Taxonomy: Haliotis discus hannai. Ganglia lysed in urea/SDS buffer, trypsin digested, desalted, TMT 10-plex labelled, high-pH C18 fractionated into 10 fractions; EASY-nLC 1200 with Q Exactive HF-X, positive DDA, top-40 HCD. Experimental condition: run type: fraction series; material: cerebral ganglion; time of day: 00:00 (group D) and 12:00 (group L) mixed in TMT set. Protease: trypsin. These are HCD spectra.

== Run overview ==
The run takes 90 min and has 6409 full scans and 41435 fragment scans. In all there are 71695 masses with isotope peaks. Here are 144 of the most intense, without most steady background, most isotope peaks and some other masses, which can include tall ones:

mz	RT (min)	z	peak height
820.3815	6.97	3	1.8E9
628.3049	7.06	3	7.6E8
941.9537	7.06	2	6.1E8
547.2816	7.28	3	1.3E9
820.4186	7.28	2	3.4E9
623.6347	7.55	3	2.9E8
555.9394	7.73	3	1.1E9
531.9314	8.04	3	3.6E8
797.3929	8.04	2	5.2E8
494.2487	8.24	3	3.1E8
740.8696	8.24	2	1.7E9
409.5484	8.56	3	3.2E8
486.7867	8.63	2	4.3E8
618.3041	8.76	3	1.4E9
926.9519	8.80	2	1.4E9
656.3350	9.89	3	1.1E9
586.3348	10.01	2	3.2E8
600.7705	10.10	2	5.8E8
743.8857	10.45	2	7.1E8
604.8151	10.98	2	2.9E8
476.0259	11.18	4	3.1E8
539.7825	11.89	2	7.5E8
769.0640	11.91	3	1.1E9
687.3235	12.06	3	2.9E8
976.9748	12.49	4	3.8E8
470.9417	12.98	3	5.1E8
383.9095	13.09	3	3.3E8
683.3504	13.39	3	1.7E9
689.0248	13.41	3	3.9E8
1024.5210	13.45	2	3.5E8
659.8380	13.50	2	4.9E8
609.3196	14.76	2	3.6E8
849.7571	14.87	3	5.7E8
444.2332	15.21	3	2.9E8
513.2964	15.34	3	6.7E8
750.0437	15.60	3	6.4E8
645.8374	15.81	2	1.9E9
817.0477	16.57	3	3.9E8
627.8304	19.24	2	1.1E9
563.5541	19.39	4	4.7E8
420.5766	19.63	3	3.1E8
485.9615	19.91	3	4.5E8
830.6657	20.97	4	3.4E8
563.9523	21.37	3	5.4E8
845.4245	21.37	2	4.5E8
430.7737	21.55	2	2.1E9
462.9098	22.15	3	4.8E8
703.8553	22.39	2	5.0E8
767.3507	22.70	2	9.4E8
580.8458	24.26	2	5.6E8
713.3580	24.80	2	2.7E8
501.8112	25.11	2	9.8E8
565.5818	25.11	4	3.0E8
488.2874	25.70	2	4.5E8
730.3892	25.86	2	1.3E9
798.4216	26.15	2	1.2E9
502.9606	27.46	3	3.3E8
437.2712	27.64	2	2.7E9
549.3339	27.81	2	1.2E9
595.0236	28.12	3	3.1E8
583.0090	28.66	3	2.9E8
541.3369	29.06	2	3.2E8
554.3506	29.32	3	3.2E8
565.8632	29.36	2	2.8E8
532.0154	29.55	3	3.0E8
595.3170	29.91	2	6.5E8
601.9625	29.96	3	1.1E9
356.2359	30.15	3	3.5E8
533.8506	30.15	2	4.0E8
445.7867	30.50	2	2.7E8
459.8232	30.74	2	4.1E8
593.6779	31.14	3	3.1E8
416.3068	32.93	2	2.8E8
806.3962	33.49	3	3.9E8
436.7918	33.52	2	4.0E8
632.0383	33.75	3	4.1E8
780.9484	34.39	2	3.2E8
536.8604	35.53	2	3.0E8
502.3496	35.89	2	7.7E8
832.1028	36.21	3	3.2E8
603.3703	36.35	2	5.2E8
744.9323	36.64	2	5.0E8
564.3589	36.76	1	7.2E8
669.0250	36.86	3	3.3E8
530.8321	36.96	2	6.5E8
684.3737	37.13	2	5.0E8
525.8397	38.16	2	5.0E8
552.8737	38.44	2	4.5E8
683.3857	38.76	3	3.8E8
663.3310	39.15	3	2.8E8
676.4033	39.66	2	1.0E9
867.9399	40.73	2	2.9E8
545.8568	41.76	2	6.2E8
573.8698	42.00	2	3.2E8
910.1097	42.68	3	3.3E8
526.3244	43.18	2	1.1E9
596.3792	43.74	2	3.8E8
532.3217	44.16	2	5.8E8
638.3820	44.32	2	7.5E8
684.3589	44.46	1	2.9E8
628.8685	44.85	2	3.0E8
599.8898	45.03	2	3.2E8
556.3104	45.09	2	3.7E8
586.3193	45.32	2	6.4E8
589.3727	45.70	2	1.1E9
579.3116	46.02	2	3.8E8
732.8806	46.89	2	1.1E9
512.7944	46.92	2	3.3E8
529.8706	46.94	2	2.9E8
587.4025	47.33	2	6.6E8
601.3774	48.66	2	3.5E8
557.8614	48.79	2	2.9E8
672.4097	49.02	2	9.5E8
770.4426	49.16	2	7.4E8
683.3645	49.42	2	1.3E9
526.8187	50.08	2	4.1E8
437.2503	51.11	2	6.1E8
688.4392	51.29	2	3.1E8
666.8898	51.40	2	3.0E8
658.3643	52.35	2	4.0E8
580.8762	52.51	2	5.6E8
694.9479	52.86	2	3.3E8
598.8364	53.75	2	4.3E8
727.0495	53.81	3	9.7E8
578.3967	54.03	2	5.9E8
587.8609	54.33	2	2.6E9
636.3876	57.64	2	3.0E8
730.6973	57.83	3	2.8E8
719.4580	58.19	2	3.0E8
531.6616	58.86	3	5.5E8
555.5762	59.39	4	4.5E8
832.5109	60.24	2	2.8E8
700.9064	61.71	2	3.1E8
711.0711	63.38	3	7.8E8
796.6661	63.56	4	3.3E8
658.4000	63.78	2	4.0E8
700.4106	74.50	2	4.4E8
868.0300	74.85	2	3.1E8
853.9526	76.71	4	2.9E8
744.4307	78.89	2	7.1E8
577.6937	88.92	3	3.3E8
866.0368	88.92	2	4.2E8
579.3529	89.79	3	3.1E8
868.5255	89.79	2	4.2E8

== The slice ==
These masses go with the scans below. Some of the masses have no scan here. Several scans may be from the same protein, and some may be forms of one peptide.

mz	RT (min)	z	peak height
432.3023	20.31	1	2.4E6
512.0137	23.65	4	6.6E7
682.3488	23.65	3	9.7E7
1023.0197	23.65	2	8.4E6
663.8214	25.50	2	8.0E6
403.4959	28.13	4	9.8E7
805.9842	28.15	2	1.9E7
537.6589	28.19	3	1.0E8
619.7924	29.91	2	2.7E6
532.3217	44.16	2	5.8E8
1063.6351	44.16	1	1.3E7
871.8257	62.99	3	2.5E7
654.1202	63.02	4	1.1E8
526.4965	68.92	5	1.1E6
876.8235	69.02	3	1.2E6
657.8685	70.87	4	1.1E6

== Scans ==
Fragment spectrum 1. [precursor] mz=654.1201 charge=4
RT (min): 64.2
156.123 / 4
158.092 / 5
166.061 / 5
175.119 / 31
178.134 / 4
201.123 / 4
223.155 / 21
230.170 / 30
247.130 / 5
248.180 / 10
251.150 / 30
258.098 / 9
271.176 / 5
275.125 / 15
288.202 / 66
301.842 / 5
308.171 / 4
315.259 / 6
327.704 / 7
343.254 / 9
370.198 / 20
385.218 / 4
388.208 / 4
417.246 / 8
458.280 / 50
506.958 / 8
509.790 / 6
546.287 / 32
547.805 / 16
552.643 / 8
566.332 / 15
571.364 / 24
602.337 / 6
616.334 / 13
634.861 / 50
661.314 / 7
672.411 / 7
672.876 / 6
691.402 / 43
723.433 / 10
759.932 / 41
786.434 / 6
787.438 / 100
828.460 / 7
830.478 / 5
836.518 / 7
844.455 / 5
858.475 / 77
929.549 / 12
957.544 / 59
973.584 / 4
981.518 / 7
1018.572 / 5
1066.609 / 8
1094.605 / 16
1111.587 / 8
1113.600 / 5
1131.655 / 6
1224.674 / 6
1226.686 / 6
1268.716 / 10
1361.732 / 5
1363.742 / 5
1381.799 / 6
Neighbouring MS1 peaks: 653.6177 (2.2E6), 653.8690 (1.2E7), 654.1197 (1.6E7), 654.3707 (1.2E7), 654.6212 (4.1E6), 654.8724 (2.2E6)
Best match: [+229.1629]-LDITDAVHHLHLK[+229.1629]DEEIR with an M+1 precursor
Posterior probability: 99%
Labelled peaks: y(1) = 175.12, y(2) = 288.20, y(3) = 417.25, y(4) = 546.29, y(5) = 661.31, y(6) = 1018.57, y(6)^2+ = 509.79, y(7) = 1131.66, y(7)^2+ = 566.33, y(8) = 1268.72, y(8)^2+ = 634.86, y(9) = 1381.80, y(9)^2+ = 691.40, y(10)^2+ = 759.93, y(10)^3+ = 506.96, y(11)^2+ = 828.46, y(11)^3+ = 552.64, b(1) = 343.25, b(2) = 458.28, b(3) = 571.36, b(4) = 672.41, b(5) = 787.44, b(6) = 858.48, b(7) = 957.54, b(8) = 1094.61, b(8)^2+ = 547.81, b(9)^2+ = 616.33, b(10)^2+ = 672.88, y(1)-NH3 = 158.09, y(2)-NH3 = 271.18, a(1) = 315.26, a(6) = 830.48, a(7) = 929.55, a(8) = 1066.61, internal HL-CO = 223.16, internal HH-CO = 247.13, internal HL = 251.15, internal HH = 275.13, internal AVH = 308.17, internal HHL = 388.21, internal K[+229.1629]DE = 602.34, internal HLK[+229.1629]D = 723.43, tag ion = 230.17

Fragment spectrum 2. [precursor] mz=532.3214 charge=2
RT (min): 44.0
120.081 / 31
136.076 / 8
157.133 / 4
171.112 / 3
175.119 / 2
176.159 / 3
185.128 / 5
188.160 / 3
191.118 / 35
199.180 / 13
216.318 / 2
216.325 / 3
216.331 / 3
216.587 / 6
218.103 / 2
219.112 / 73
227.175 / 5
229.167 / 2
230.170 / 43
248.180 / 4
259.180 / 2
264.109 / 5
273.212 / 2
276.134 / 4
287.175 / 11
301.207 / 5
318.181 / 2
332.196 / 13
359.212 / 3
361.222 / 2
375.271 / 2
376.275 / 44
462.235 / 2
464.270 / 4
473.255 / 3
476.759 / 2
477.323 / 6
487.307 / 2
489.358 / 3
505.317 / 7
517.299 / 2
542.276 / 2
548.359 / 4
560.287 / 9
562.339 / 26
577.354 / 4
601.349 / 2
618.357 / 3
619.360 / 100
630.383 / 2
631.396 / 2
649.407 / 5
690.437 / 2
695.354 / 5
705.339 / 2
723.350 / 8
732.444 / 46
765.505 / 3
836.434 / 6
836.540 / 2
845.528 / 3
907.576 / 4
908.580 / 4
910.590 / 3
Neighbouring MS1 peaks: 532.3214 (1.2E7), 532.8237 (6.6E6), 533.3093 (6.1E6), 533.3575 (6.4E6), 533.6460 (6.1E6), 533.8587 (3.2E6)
Best match: FAILGGEK[+229.1629]
Posterior probability: 99%
Labelled peaks: y(1) = 376.28, y(2) = 505.32, y(3) = 562.34, y(4) = 619.36, y(5) = 732.44, y(6) = 845.53, b(2) = 219.11, b(3) = 332.20, y(2)-H2O = 487.31, y(4)-H2O = 601.35, a(2) = 191.12, internal AI-CO = 157.13, internal LG = 171.11, internal AI = 185.13, internal IL-CO = 199.18, internal IL = 227.18, imm. F = 120.08, tag ion = 230.17

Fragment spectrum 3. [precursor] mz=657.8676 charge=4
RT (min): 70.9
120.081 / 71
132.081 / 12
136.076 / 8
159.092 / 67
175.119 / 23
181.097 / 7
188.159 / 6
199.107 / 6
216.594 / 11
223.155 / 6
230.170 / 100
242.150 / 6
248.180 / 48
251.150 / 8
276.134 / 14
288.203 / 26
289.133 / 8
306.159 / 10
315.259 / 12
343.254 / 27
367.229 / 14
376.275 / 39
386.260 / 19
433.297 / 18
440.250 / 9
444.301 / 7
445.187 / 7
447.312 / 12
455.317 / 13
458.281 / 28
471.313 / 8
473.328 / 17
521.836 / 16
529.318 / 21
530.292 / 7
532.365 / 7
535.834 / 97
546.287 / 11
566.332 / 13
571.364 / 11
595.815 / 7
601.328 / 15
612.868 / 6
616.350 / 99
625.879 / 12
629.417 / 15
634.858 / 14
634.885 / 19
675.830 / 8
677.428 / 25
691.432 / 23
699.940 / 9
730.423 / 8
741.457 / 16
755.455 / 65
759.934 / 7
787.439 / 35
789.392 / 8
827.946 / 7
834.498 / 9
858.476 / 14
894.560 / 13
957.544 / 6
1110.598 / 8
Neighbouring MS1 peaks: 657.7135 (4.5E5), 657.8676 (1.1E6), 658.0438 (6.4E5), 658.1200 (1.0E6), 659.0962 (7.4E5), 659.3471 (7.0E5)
Best match: [+229.1629]-LDITDAVH[+15.9949]HLHLK[+229.1629]DEEIR
Posterior probability: 85%
Labelled peaks: y(1) = 175.12, y(2) = 288.20, y(4) = 546.29, y(7)^2+ = 566.33, y(8)^2+ = 634.86, y(10)^2+ = 759.93, b(1) = 343.25, b(2) = 458.28, b(3) = 571.36, b(5) = 787.44, b(6) = 858.48, b(7) = 957.54, b(8) = 1110.60, y(11)-NH3^2+ = 827.95, a(1) = 315.26, tag ion = 230.17

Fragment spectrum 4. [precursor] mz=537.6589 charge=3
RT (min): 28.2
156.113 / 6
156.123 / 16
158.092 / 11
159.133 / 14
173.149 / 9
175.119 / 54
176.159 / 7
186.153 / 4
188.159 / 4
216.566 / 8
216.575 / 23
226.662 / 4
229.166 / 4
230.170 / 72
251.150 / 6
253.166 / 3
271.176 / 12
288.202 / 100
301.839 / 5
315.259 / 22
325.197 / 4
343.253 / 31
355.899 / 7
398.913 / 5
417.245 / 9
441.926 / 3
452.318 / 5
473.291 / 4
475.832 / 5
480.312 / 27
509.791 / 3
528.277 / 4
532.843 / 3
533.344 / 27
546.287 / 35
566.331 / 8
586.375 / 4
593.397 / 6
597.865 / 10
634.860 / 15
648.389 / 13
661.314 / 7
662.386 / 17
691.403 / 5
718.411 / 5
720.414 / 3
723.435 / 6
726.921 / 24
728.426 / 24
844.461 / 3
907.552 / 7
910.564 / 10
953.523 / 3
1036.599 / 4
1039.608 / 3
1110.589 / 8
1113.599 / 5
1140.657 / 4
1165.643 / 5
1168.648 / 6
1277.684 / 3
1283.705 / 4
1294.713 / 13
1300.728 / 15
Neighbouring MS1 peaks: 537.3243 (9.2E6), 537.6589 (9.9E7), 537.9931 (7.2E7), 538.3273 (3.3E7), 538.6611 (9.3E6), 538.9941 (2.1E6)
Against scan 3, the neutral mass is about 1017.49 Da lighter. Shared peaks include scan 3's b(1), y(1), y(2), y(4), y(7)^2+ and y(8)^2+.
Best match: [+229.1629]-LHLK[+229.1629]DEEIR
Posterior probability: 99%
Labelled peaks: y(1) = 175.12, y(2) = 288.20, y(3) = 417.25, y(4) = 546.29, y(5) = 661.31, y(6)^2+ = 509.79, y(7)^2+ = 566.33, y(8)^2+ = 634.86, b(1) = 343.25, b(2) = 480.31, b(3) = 593.40, b(4)^2+ = 475.83, b(5)^2+ = 533.34, b(6)^2+ = 597.87, b(7)^2+ = 662.39, y(1)-NH3 = 158.09, y(2)-NH3 = 271.18, y(4)-H2O = 528.28, a(1) = 315.26, a(2) = 452.32, internal HL = 251.15, internal K[+229.1629]D = 473.29, internal LK[+229.1629]D = 586.38, internal HLK[+229.1629]D = 723.44, tag ion = 230.17

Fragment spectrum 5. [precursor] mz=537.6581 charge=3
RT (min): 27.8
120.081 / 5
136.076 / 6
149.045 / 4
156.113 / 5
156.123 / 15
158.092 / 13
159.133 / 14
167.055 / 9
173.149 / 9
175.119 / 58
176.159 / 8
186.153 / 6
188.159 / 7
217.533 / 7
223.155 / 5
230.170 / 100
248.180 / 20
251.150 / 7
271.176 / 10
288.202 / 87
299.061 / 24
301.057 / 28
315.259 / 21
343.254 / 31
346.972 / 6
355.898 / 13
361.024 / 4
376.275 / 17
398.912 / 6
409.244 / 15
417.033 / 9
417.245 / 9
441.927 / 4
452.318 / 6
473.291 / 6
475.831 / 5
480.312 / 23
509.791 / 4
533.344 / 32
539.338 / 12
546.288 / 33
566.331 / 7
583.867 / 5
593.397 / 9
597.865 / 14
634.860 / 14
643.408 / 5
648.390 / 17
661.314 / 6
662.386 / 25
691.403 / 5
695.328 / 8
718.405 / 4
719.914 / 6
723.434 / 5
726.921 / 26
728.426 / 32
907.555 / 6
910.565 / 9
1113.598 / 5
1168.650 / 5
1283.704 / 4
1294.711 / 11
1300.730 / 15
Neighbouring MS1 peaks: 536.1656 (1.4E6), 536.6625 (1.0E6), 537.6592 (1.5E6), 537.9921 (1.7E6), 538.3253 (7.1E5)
The same precursor as scan 4 and at about the same time. The peaks in common include scan 4's y(1), y(2), y(3), y(4), y(5), y(6)^2+, y(7)^2+ and y(8)^2+.
Best match: [+229.1629]-LHLK[+229.1629]DEEIR
Posterior probability: 99%
Labelled peaks: y(1) = 175.12, y(2) = 288.20, y(3) = 417.25, y(4) = 546.29, y(5) = 661.31, y(6)^2+ = 509.79, y(7)^2+ = 566.33, y(8)^2+ = 634.86, b(1) = 343.25, b(2) = 480.31, b(3) = 593.40, b(4)^2+ = 475.83, b(5)^2+ = 533.34, b(6)^2+ = 597.87, b(7)^2+ = 662.39, y(1)-NH3 = 158.09, y(2)-NH3 = 271.18, a(1) = 315.26, a(2) = 452.32, internal HL-CO = 223.16, internal HL = 251.15, internal K[+229.1629]D = 473.29, internal HLK[+229.1629]D = 723.43, tag ion = 230.17

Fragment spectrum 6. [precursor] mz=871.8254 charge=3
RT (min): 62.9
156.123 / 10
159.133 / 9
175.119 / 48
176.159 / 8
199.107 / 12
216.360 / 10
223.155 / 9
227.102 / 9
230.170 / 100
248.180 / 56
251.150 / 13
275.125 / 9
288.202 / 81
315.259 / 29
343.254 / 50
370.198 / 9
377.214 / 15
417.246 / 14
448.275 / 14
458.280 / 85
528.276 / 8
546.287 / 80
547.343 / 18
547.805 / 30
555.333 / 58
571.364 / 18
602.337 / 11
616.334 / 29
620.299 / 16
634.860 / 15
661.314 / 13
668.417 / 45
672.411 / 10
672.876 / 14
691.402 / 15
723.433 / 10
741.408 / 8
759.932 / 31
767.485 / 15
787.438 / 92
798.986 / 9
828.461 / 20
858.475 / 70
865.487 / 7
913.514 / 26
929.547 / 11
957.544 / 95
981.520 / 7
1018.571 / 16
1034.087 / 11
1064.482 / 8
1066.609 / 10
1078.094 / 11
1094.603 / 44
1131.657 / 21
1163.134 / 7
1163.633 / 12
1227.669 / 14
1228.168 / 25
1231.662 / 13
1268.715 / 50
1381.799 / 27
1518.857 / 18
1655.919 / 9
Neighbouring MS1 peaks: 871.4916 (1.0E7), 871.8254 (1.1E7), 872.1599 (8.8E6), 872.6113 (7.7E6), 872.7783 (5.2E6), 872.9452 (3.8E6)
Best match: [+229.1629]-LDITDAVHHLHLK[+229.1629]DEEIR with an M+1 precursor
Posterior probability: 99%
Labelled peaks: y(1) = 175.12, y(2) = 288.20, y(3) = 417.25, y(4) = 546.29, y(5) = 661.31, y(6) = 1018.57, y(7) = 1131.66, y(8) = 1268.72, y(8)^2+ = 634.86, y(9) = 1381.80, y(9)^2+ = 691.40, y(10) = 1518.86, y(10)^2+ = 759.93, y(11) = 1655.92, y(11)^2+ = 828.46, y(13)^2+ = 913.51, y(16)^2+ = 1078.09, b(1) = 343.25, b(2) = 458.28, b(3) = 571.36, b(4) = 672.41, b(5) = 787.44, b(6) = 858.48, b(7) = 957.54, b(8) = 1094.60, b(8)^2+ = 547.81, b(9) = 1231.66, b(9)^2+ = 616.33, b(10)^2+ = 672.88, b(11)^2+ = 741.41, b(14)^2+ = 1034.09, b(16)^2+ = 1163.13, y(4)-H2O = 528.28, a(1) = 315.26, a(7) = 929.55, a(8) = 1066.61, precursor-H2O^3+ = 865.49, internal HL-CO = 223.16, internal HL = 251.15, internal HH = 275.13, internal K[+229.1629]DE = 602.34, internal HLK[+229.1629]D = 723.43, tag ion = 230.17, b(16)^2+ isotope = 1163.63

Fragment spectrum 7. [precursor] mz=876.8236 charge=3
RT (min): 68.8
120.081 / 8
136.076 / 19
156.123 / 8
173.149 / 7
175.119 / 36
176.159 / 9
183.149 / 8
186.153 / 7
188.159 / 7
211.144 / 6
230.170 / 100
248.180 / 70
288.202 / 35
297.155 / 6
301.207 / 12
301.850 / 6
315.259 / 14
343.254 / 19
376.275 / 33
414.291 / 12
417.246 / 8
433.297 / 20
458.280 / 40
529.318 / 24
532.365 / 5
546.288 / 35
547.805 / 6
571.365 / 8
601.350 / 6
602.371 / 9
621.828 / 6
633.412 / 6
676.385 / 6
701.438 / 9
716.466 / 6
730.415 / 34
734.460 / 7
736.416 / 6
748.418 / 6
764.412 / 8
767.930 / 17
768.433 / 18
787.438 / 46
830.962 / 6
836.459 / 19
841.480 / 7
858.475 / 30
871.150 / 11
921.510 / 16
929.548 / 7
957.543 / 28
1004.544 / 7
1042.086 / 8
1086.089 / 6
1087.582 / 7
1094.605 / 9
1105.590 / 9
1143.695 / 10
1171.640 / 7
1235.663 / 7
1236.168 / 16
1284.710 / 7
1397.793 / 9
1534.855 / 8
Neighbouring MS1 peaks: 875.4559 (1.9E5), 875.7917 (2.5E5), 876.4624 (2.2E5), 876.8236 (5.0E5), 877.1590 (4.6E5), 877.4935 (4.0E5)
The same neutral mass as scan 3, at another charge, but 2 min earlier. A modification may sit on another residue here, which would move the fragments between the two sites. Recurring here: scan 3's b(2), b(3), b(5), b(6), b(7), y(1), y(2) and y(4).
Best match: [+229.1629]-LDITDAVHHLH[+15.9949]LK[+229.1629]DEEIR
Posterior probability: 70%
Labelled peaks: y(1) = 175.12, y(2) = 288.20, y(3) = 417.25, y(4) = 546.29, y(8) = 1284.71, y(9) = 1397.79, y(10) = 1534.86, y(10)^2+ = 767.93, y(11)^2+ = 836.46, y(13)^2+ = 921.51, y(16)^2+ = 1086.09, b(1) = 343.25, b(2) = 458.28, b(3) = 571.37, b(5) = 787.44, b(6) = 858.48, b(7) = 957.54, b(8) = 1094.61, b(8)^2+ = 547.81, b(14)^2+ = 1042.09, a(1) = 315.26, a(7) = 929.55, precursor-NH3^3+ = 871.15, tag ion = 230.17, y(10)^2+ isotope = 768.43

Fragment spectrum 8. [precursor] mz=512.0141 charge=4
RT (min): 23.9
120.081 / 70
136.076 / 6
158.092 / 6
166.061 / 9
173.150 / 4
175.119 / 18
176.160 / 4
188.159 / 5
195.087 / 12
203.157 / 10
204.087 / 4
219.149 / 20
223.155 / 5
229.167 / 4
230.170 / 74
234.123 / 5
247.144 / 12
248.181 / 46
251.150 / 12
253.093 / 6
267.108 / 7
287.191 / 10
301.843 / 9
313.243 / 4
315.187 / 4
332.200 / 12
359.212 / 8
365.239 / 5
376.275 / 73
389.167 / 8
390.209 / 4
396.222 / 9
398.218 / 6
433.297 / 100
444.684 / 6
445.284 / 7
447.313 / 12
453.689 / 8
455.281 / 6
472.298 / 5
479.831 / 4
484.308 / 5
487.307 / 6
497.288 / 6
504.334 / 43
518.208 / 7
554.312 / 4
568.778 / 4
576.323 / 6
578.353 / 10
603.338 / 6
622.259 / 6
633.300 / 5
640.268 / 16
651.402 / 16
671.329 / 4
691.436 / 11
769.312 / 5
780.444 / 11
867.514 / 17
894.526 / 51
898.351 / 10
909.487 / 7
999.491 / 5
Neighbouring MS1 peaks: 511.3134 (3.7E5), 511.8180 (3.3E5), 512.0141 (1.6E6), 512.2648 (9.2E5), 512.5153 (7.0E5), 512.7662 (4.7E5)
Best match: VFIHGTGATDHEEFAGK[+229.1629]
Posterior probability: 99%
Labelled peaks: y(1) = 376.28, y(2) = 433.30, y(3) = 504.33, y(4) = 651.40, y(5) = 780.44, y(6) = 909.49, b(2) = 247.14, b(4) = 497.29, b(5) = 554.31, b(10) = 999.49, b(11)^2+ = 568.78, b(12)^2+ = 633.30, y(3)-NH3 = 487.31, a(2) = 219.15, internal HG = 195.09, internal IH-CO = 223.16, internal IH = 251.15, internal DH = 253.09, internal HE = 267.11, internal FIH = 398.22, imm. F = 120.08, tag ion = 230.17

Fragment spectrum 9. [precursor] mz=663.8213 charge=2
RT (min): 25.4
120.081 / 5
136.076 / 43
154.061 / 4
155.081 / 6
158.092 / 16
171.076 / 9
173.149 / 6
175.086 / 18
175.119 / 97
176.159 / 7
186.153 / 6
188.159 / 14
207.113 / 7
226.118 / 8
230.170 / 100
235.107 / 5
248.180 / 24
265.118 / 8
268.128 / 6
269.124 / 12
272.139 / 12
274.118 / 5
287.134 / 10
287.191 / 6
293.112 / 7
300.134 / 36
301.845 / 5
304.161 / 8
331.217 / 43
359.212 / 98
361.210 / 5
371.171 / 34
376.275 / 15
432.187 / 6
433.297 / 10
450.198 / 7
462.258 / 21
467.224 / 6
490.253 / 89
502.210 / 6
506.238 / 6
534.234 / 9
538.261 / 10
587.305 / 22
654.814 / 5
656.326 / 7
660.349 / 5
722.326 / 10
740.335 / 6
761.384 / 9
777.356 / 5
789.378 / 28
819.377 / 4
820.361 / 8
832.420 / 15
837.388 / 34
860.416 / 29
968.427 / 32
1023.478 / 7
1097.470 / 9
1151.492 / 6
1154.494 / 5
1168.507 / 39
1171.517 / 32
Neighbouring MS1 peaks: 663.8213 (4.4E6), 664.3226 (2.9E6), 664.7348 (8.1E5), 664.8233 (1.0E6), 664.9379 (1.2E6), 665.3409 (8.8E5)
Best match: [+229.1629]-EMPW[+15.9949]AYER
Posterior probability: 90%
Labelled peaks: y(1) = 175.12, y(2) = 304.16, y(3) = 467.22, y(4) = 538.26, y(5) = 740.34, y(6) = 837.39, y(7) = 968.43, b(1) = 359.21, b(2) = 490.25, b(3) = 587.31, b(4) = 789.38, b(5) = 860.42, b(6) = 1023.48, y(1)-NH3 = 158.09, y(2)-NH3 = 287.13, y(3)-NH3 = 450.20, y(5)-H2O = 722.33, y(6)-H2O = 819.38, y(6)-NH3 = 820.36, a(1) = 331.22, a(2) = 462.26, a(4) = 761.38, a(5) = 832.42, precursor-H2O^2+ = 654.81, internal AY-CO = 207.11, internal AY = 235.11, internal YE-CO = 265.12, internal PW[+15.9949]-CO = 272.14, internal W[+15.9949]A = 274.12, internal YE = 293.11, internal PW[+15.9949] = 300.13, internal PW[+15.9949]A = 371.17, internal MPW[+15.9949]A = 502.21, internal PW[+15.9949]AY = 534.23, imm. Y = 136.08, tag ion = 230.17

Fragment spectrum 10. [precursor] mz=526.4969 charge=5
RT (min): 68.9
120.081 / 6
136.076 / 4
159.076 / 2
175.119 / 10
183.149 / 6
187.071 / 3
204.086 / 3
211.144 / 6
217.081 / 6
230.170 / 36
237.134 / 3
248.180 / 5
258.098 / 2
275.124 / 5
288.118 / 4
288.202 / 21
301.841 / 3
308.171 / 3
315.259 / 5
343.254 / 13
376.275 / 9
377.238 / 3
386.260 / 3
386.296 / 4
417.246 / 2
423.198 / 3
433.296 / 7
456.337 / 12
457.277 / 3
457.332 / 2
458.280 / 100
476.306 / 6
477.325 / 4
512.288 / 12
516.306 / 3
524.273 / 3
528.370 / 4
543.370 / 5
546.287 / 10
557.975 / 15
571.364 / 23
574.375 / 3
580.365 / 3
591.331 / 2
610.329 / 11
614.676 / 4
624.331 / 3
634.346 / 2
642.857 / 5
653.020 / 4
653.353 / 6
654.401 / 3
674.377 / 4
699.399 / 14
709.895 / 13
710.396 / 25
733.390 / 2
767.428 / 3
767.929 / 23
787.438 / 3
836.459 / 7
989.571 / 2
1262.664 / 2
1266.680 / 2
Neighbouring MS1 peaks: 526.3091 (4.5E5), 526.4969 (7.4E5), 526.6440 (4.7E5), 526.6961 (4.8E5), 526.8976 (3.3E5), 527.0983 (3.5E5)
Same neutral mass as scan 3, in a different charge state, but 2 min earlier. A modification may sit on another residue here, which would move the fragments between the two sites. Recurring here: scan 3's b(1), b(2), b(3), b(5), y(1), y(2) and y(4).
Best match: [+229.1629]-LDITDAVHHLH[+15.9949]LK[+229.1629]DEEIR
Posterior probability: 65%
Labelled peaks: y(1) = 175.12, y(2) = 288.20, y(3) = 417.25, y(4) = 546.29, y(8)^2+ = 642.86, y(9)^2+ = 699.40, y(10)^2+ = 767.93, y(10)^3+ = 512.29, y(11)^2+ = 836.46, y(11)^3+ = 557.98, y(13)^3+ = 614.68, y(14)^3+ = 653.02, b(1) = 343.25, b(2) = 458.28, b(3) = 571.36, b(5) = 787.44, y(8)-NH3^2+ = 634.35, b(4)-H2O = 654.40, a(1) = 315.26, a(3) = 543.37, internal DA-CO = 159.08, internal DA = 187.07, internal TD = 217.08, internal VH = 237.13, internal HH = 275.12, internal TDA = 288.12, internal AVH = 308.17, internal DAVH = 423.20, tag ion = 230.17, y(14)^3+ isotope = 653.35

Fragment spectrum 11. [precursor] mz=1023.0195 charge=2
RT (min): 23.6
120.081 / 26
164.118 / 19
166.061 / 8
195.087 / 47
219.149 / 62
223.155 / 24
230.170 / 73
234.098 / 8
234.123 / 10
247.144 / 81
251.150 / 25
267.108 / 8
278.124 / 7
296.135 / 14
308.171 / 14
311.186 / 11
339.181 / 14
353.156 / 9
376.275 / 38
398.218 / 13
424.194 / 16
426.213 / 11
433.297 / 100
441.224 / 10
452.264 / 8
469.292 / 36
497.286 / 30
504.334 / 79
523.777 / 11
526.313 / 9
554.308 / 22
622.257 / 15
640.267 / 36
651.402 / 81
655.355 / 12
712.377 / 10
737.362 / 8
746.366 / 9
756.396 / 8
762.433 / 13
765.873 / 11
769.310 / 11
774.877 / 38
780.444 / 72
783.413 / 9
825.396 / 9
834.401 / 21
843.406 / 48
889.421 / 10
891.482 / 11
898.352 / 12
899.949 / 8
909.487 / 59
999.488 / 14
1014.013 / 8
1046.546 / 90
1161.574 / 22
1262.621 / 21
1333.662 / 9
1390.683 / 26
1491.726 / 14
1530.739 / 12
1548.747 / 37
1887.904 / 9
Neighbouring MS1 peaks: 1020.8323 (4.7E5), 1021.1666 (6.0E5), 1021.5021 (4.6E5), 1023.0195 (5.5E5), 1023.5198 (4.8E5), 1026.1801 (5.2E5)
Same neutral mass as scan 8, in a different charge state and at about the same time. The peaks in common include that scan's b(5), b(10), y(1), y(2), y(3), y(4), y(5) and y(6).
Best match: VFIHGTGATDHEEFAGK[+229.1629]
Posterior probability: 99%
Labelled peaks: y(1) = 376.28, y(2) = 433.30, y(3) = 504.33, y(4) = 651.40, y(5) = 780.44, y(6) = 909.49, y(7) = 1046.55, y(8) = 1161.57, y(9) = 1262.62, y(10) = 1333.66, y(11) = 1390.68, y(12) = 1491.73, y(12)^2+ = 746.37, y(13) = 1548.75, y(13)^2+ = 774.88, y(14)^2+ = 843.41, y(15)^2+ = 899.95, b(2) = 247.14, b(4) = 497.29, b(5) = 554.31, b(6) = 655.36, b(7) = 712.38, b(8) = 783.41, b(10) = 999.49, y(5)-H2O = 762.43, y(6)-H2O = 891.48, y(12)-H2O^2+ = 737.36, y(13)-H2O = 1530.74, y(13)-H2O^2+ = 765.87, y(14)-H2O^2+ = 834.40, a(2) = 219.15, a(4) = 469.29, a(5) = 526.31, precursor-H2O^2+ = 1014.01, internal HG = 195.09, internal IH-CO = 223.16, internal IH = 251.15, internal HE = 267.11, internal HGT-H2O = 278.12, internal HGT = 296.14, internal IHG = 308.17, internal HGTG = 353.16, internal FIH = 398.22, imm. F = 120.08, tag ion = 230.17

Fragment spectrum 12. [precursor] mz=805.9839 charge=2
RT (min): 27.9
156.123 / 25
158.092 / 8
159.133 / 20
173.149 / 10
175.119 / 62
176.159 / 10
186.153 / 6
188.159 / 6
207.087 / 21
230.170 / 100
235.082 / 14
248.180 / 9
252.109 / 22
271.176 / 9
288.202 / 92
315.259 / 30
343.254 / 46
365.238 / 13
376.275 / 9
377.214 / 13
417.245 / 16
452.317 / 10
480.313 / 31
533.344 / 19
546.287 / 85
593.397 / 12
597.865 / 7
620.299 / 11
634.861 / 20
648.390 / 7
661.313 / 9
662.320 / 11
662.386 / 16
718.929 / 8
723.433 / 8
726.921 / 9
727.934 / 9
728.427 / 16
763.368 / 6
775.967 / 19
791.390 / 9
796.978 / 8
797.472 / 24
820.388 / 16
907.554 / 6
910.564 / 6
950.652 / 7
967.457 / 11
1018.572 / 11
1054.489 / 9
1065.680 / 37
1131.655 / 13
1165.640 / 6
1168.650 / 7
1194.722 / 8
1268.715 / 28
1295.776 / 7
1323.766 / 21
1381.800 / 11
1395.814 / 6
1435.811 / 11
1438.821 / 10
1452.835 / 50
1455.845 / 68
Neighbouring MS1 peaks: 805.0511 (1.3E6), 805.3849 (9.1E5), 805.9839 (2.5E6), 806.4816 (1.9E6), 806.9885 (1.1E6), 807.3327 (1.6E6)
The same neutral mass as scan 5, at another charge and at about the same time. Recurring here: that scan's b(6)^2+, b(7)^2+, y(1), y(2), y(3), y(4), y(5) and y(8)^2+.
Best match: [+229.1629]-LHLK[+229.1629]DEEIR
Posterior probability: 99%
Labelled peaks: y(1) = 175.12, y(2) = 288.20, y(3) = 417.25, y(4) = 546.29, y(5) = 661.31, y(6) = 1018.57, y(7) = 1131.66, y(8) = 1268.72, y(8)^2+ = 634.86, b(1) = 343.25, b(2) = 480.31, b(3) = 593.40, b(4) = 950.65, b(5) = 1065.68, b(5)^2+ = 533.34, b(6) = 1194.72, b(6)^2+ = 597.87, b(7) = 1323.77, b(7)^2+ = 662.39, b(8)^2+ = 718.93, y(1)-NH3 = 158.09, y(2)-NH3 = 271.18, a(1) = 315.26, a(2) = 452.32, a(7) = 1295.78, precursor-H2O^2+ = 796.98, precursor-NH3^2+ = 797.47, internal HLK[+229.1629]D = 723.43, tag ion = 230.17

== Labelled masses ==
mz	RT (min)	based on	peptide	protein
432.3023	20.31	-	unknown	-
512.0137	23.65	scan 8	VFIHGTGATDHEEFAGK[+229.1629]	Hemocyanin type 1 (A0A7R6RYX0)
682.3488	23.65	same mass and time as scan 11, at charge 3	VFIHGTGATDHEEFAGK[+229.1629]	Hemocyanin type 1 (A0A7R6RYX0)
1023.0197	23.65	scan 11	VFIHGTGATDHEEFAGK[+229.1629]	Hemocyanin type 1 (A0A7R6RYX0)
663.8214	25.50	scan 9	[+229.1629]-EMPW[+15.9949]AYER	Hemocyanin type 1 (A0A7R6RYX0)
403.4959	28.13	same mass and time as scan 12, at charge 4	[+229.1629]-LHLK[+229.1629]DEEIR	Hemocyanin type 1 (A0A7R6RYX0)
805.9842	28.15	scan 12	[+229.1629]-LHLK[+229.1629]DEEIR	Hemocyanin type 1 (A0A7R6RYX0)
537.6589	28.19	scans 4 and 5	[+229.1629]-LHLK[+229.1629]DEEIR	Hemocyanin type 1 (A0A7R6RYX0)
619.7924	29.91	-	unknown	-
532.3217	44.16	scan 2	FAILGGEK[+229.1629]	Hemocyanin type 1 (A0A7R6RYX0)
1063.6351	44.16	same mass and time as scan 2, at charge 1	FAILGGEK[+229.1629]	Hemocyanin type 1 (A0A7R6RYX0)
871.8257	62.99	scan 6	[+229.1629]-LDITDAVHHLHLK[+229.1629]DEEIR with an M+1 precursor	Hemocyanin type 1 (A0A7R6RYX0)
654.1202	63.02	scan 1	[+229.1629]-LDITDAVHHLHLK[+229.1629]DEEIR with an M+1 precursor	Hemocyanin type 1 (A0A7R6RYX0)
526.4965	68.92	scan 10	[+229.1629]-LDITDAVHHLH[+15.9949]LK[+229.1629]DEEIR (uncertain)	Hemocyanin type 1 (A0A7R6RYX0), if the peptide is right
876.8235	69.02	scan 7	[+229.1629]-LDITDAVHHLH[+15.9949]LK[+229.1629]DEEIR (uncertain)	Hemocyanin type 1 (A0A7R6RYX0), if the peptide is right
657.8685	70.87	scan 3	[+229.1629]-LDITDAVH[+15.9949]HLHLK[+229.1629]DEEIR	Hemocyanin type 1 (A0A7R6RYX0)

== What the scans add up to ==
- Scans 1, 2, 3, 4, 5, 6, 8, 9, 11 and 12: 5 peptides of Hemocyanin type 1 (A0A7R6RYX0, Haliotis discus). These scans cover residues 3240-3272 and 3276-3293 of its 3420 residues. Scans 7 and 10 may belong here too.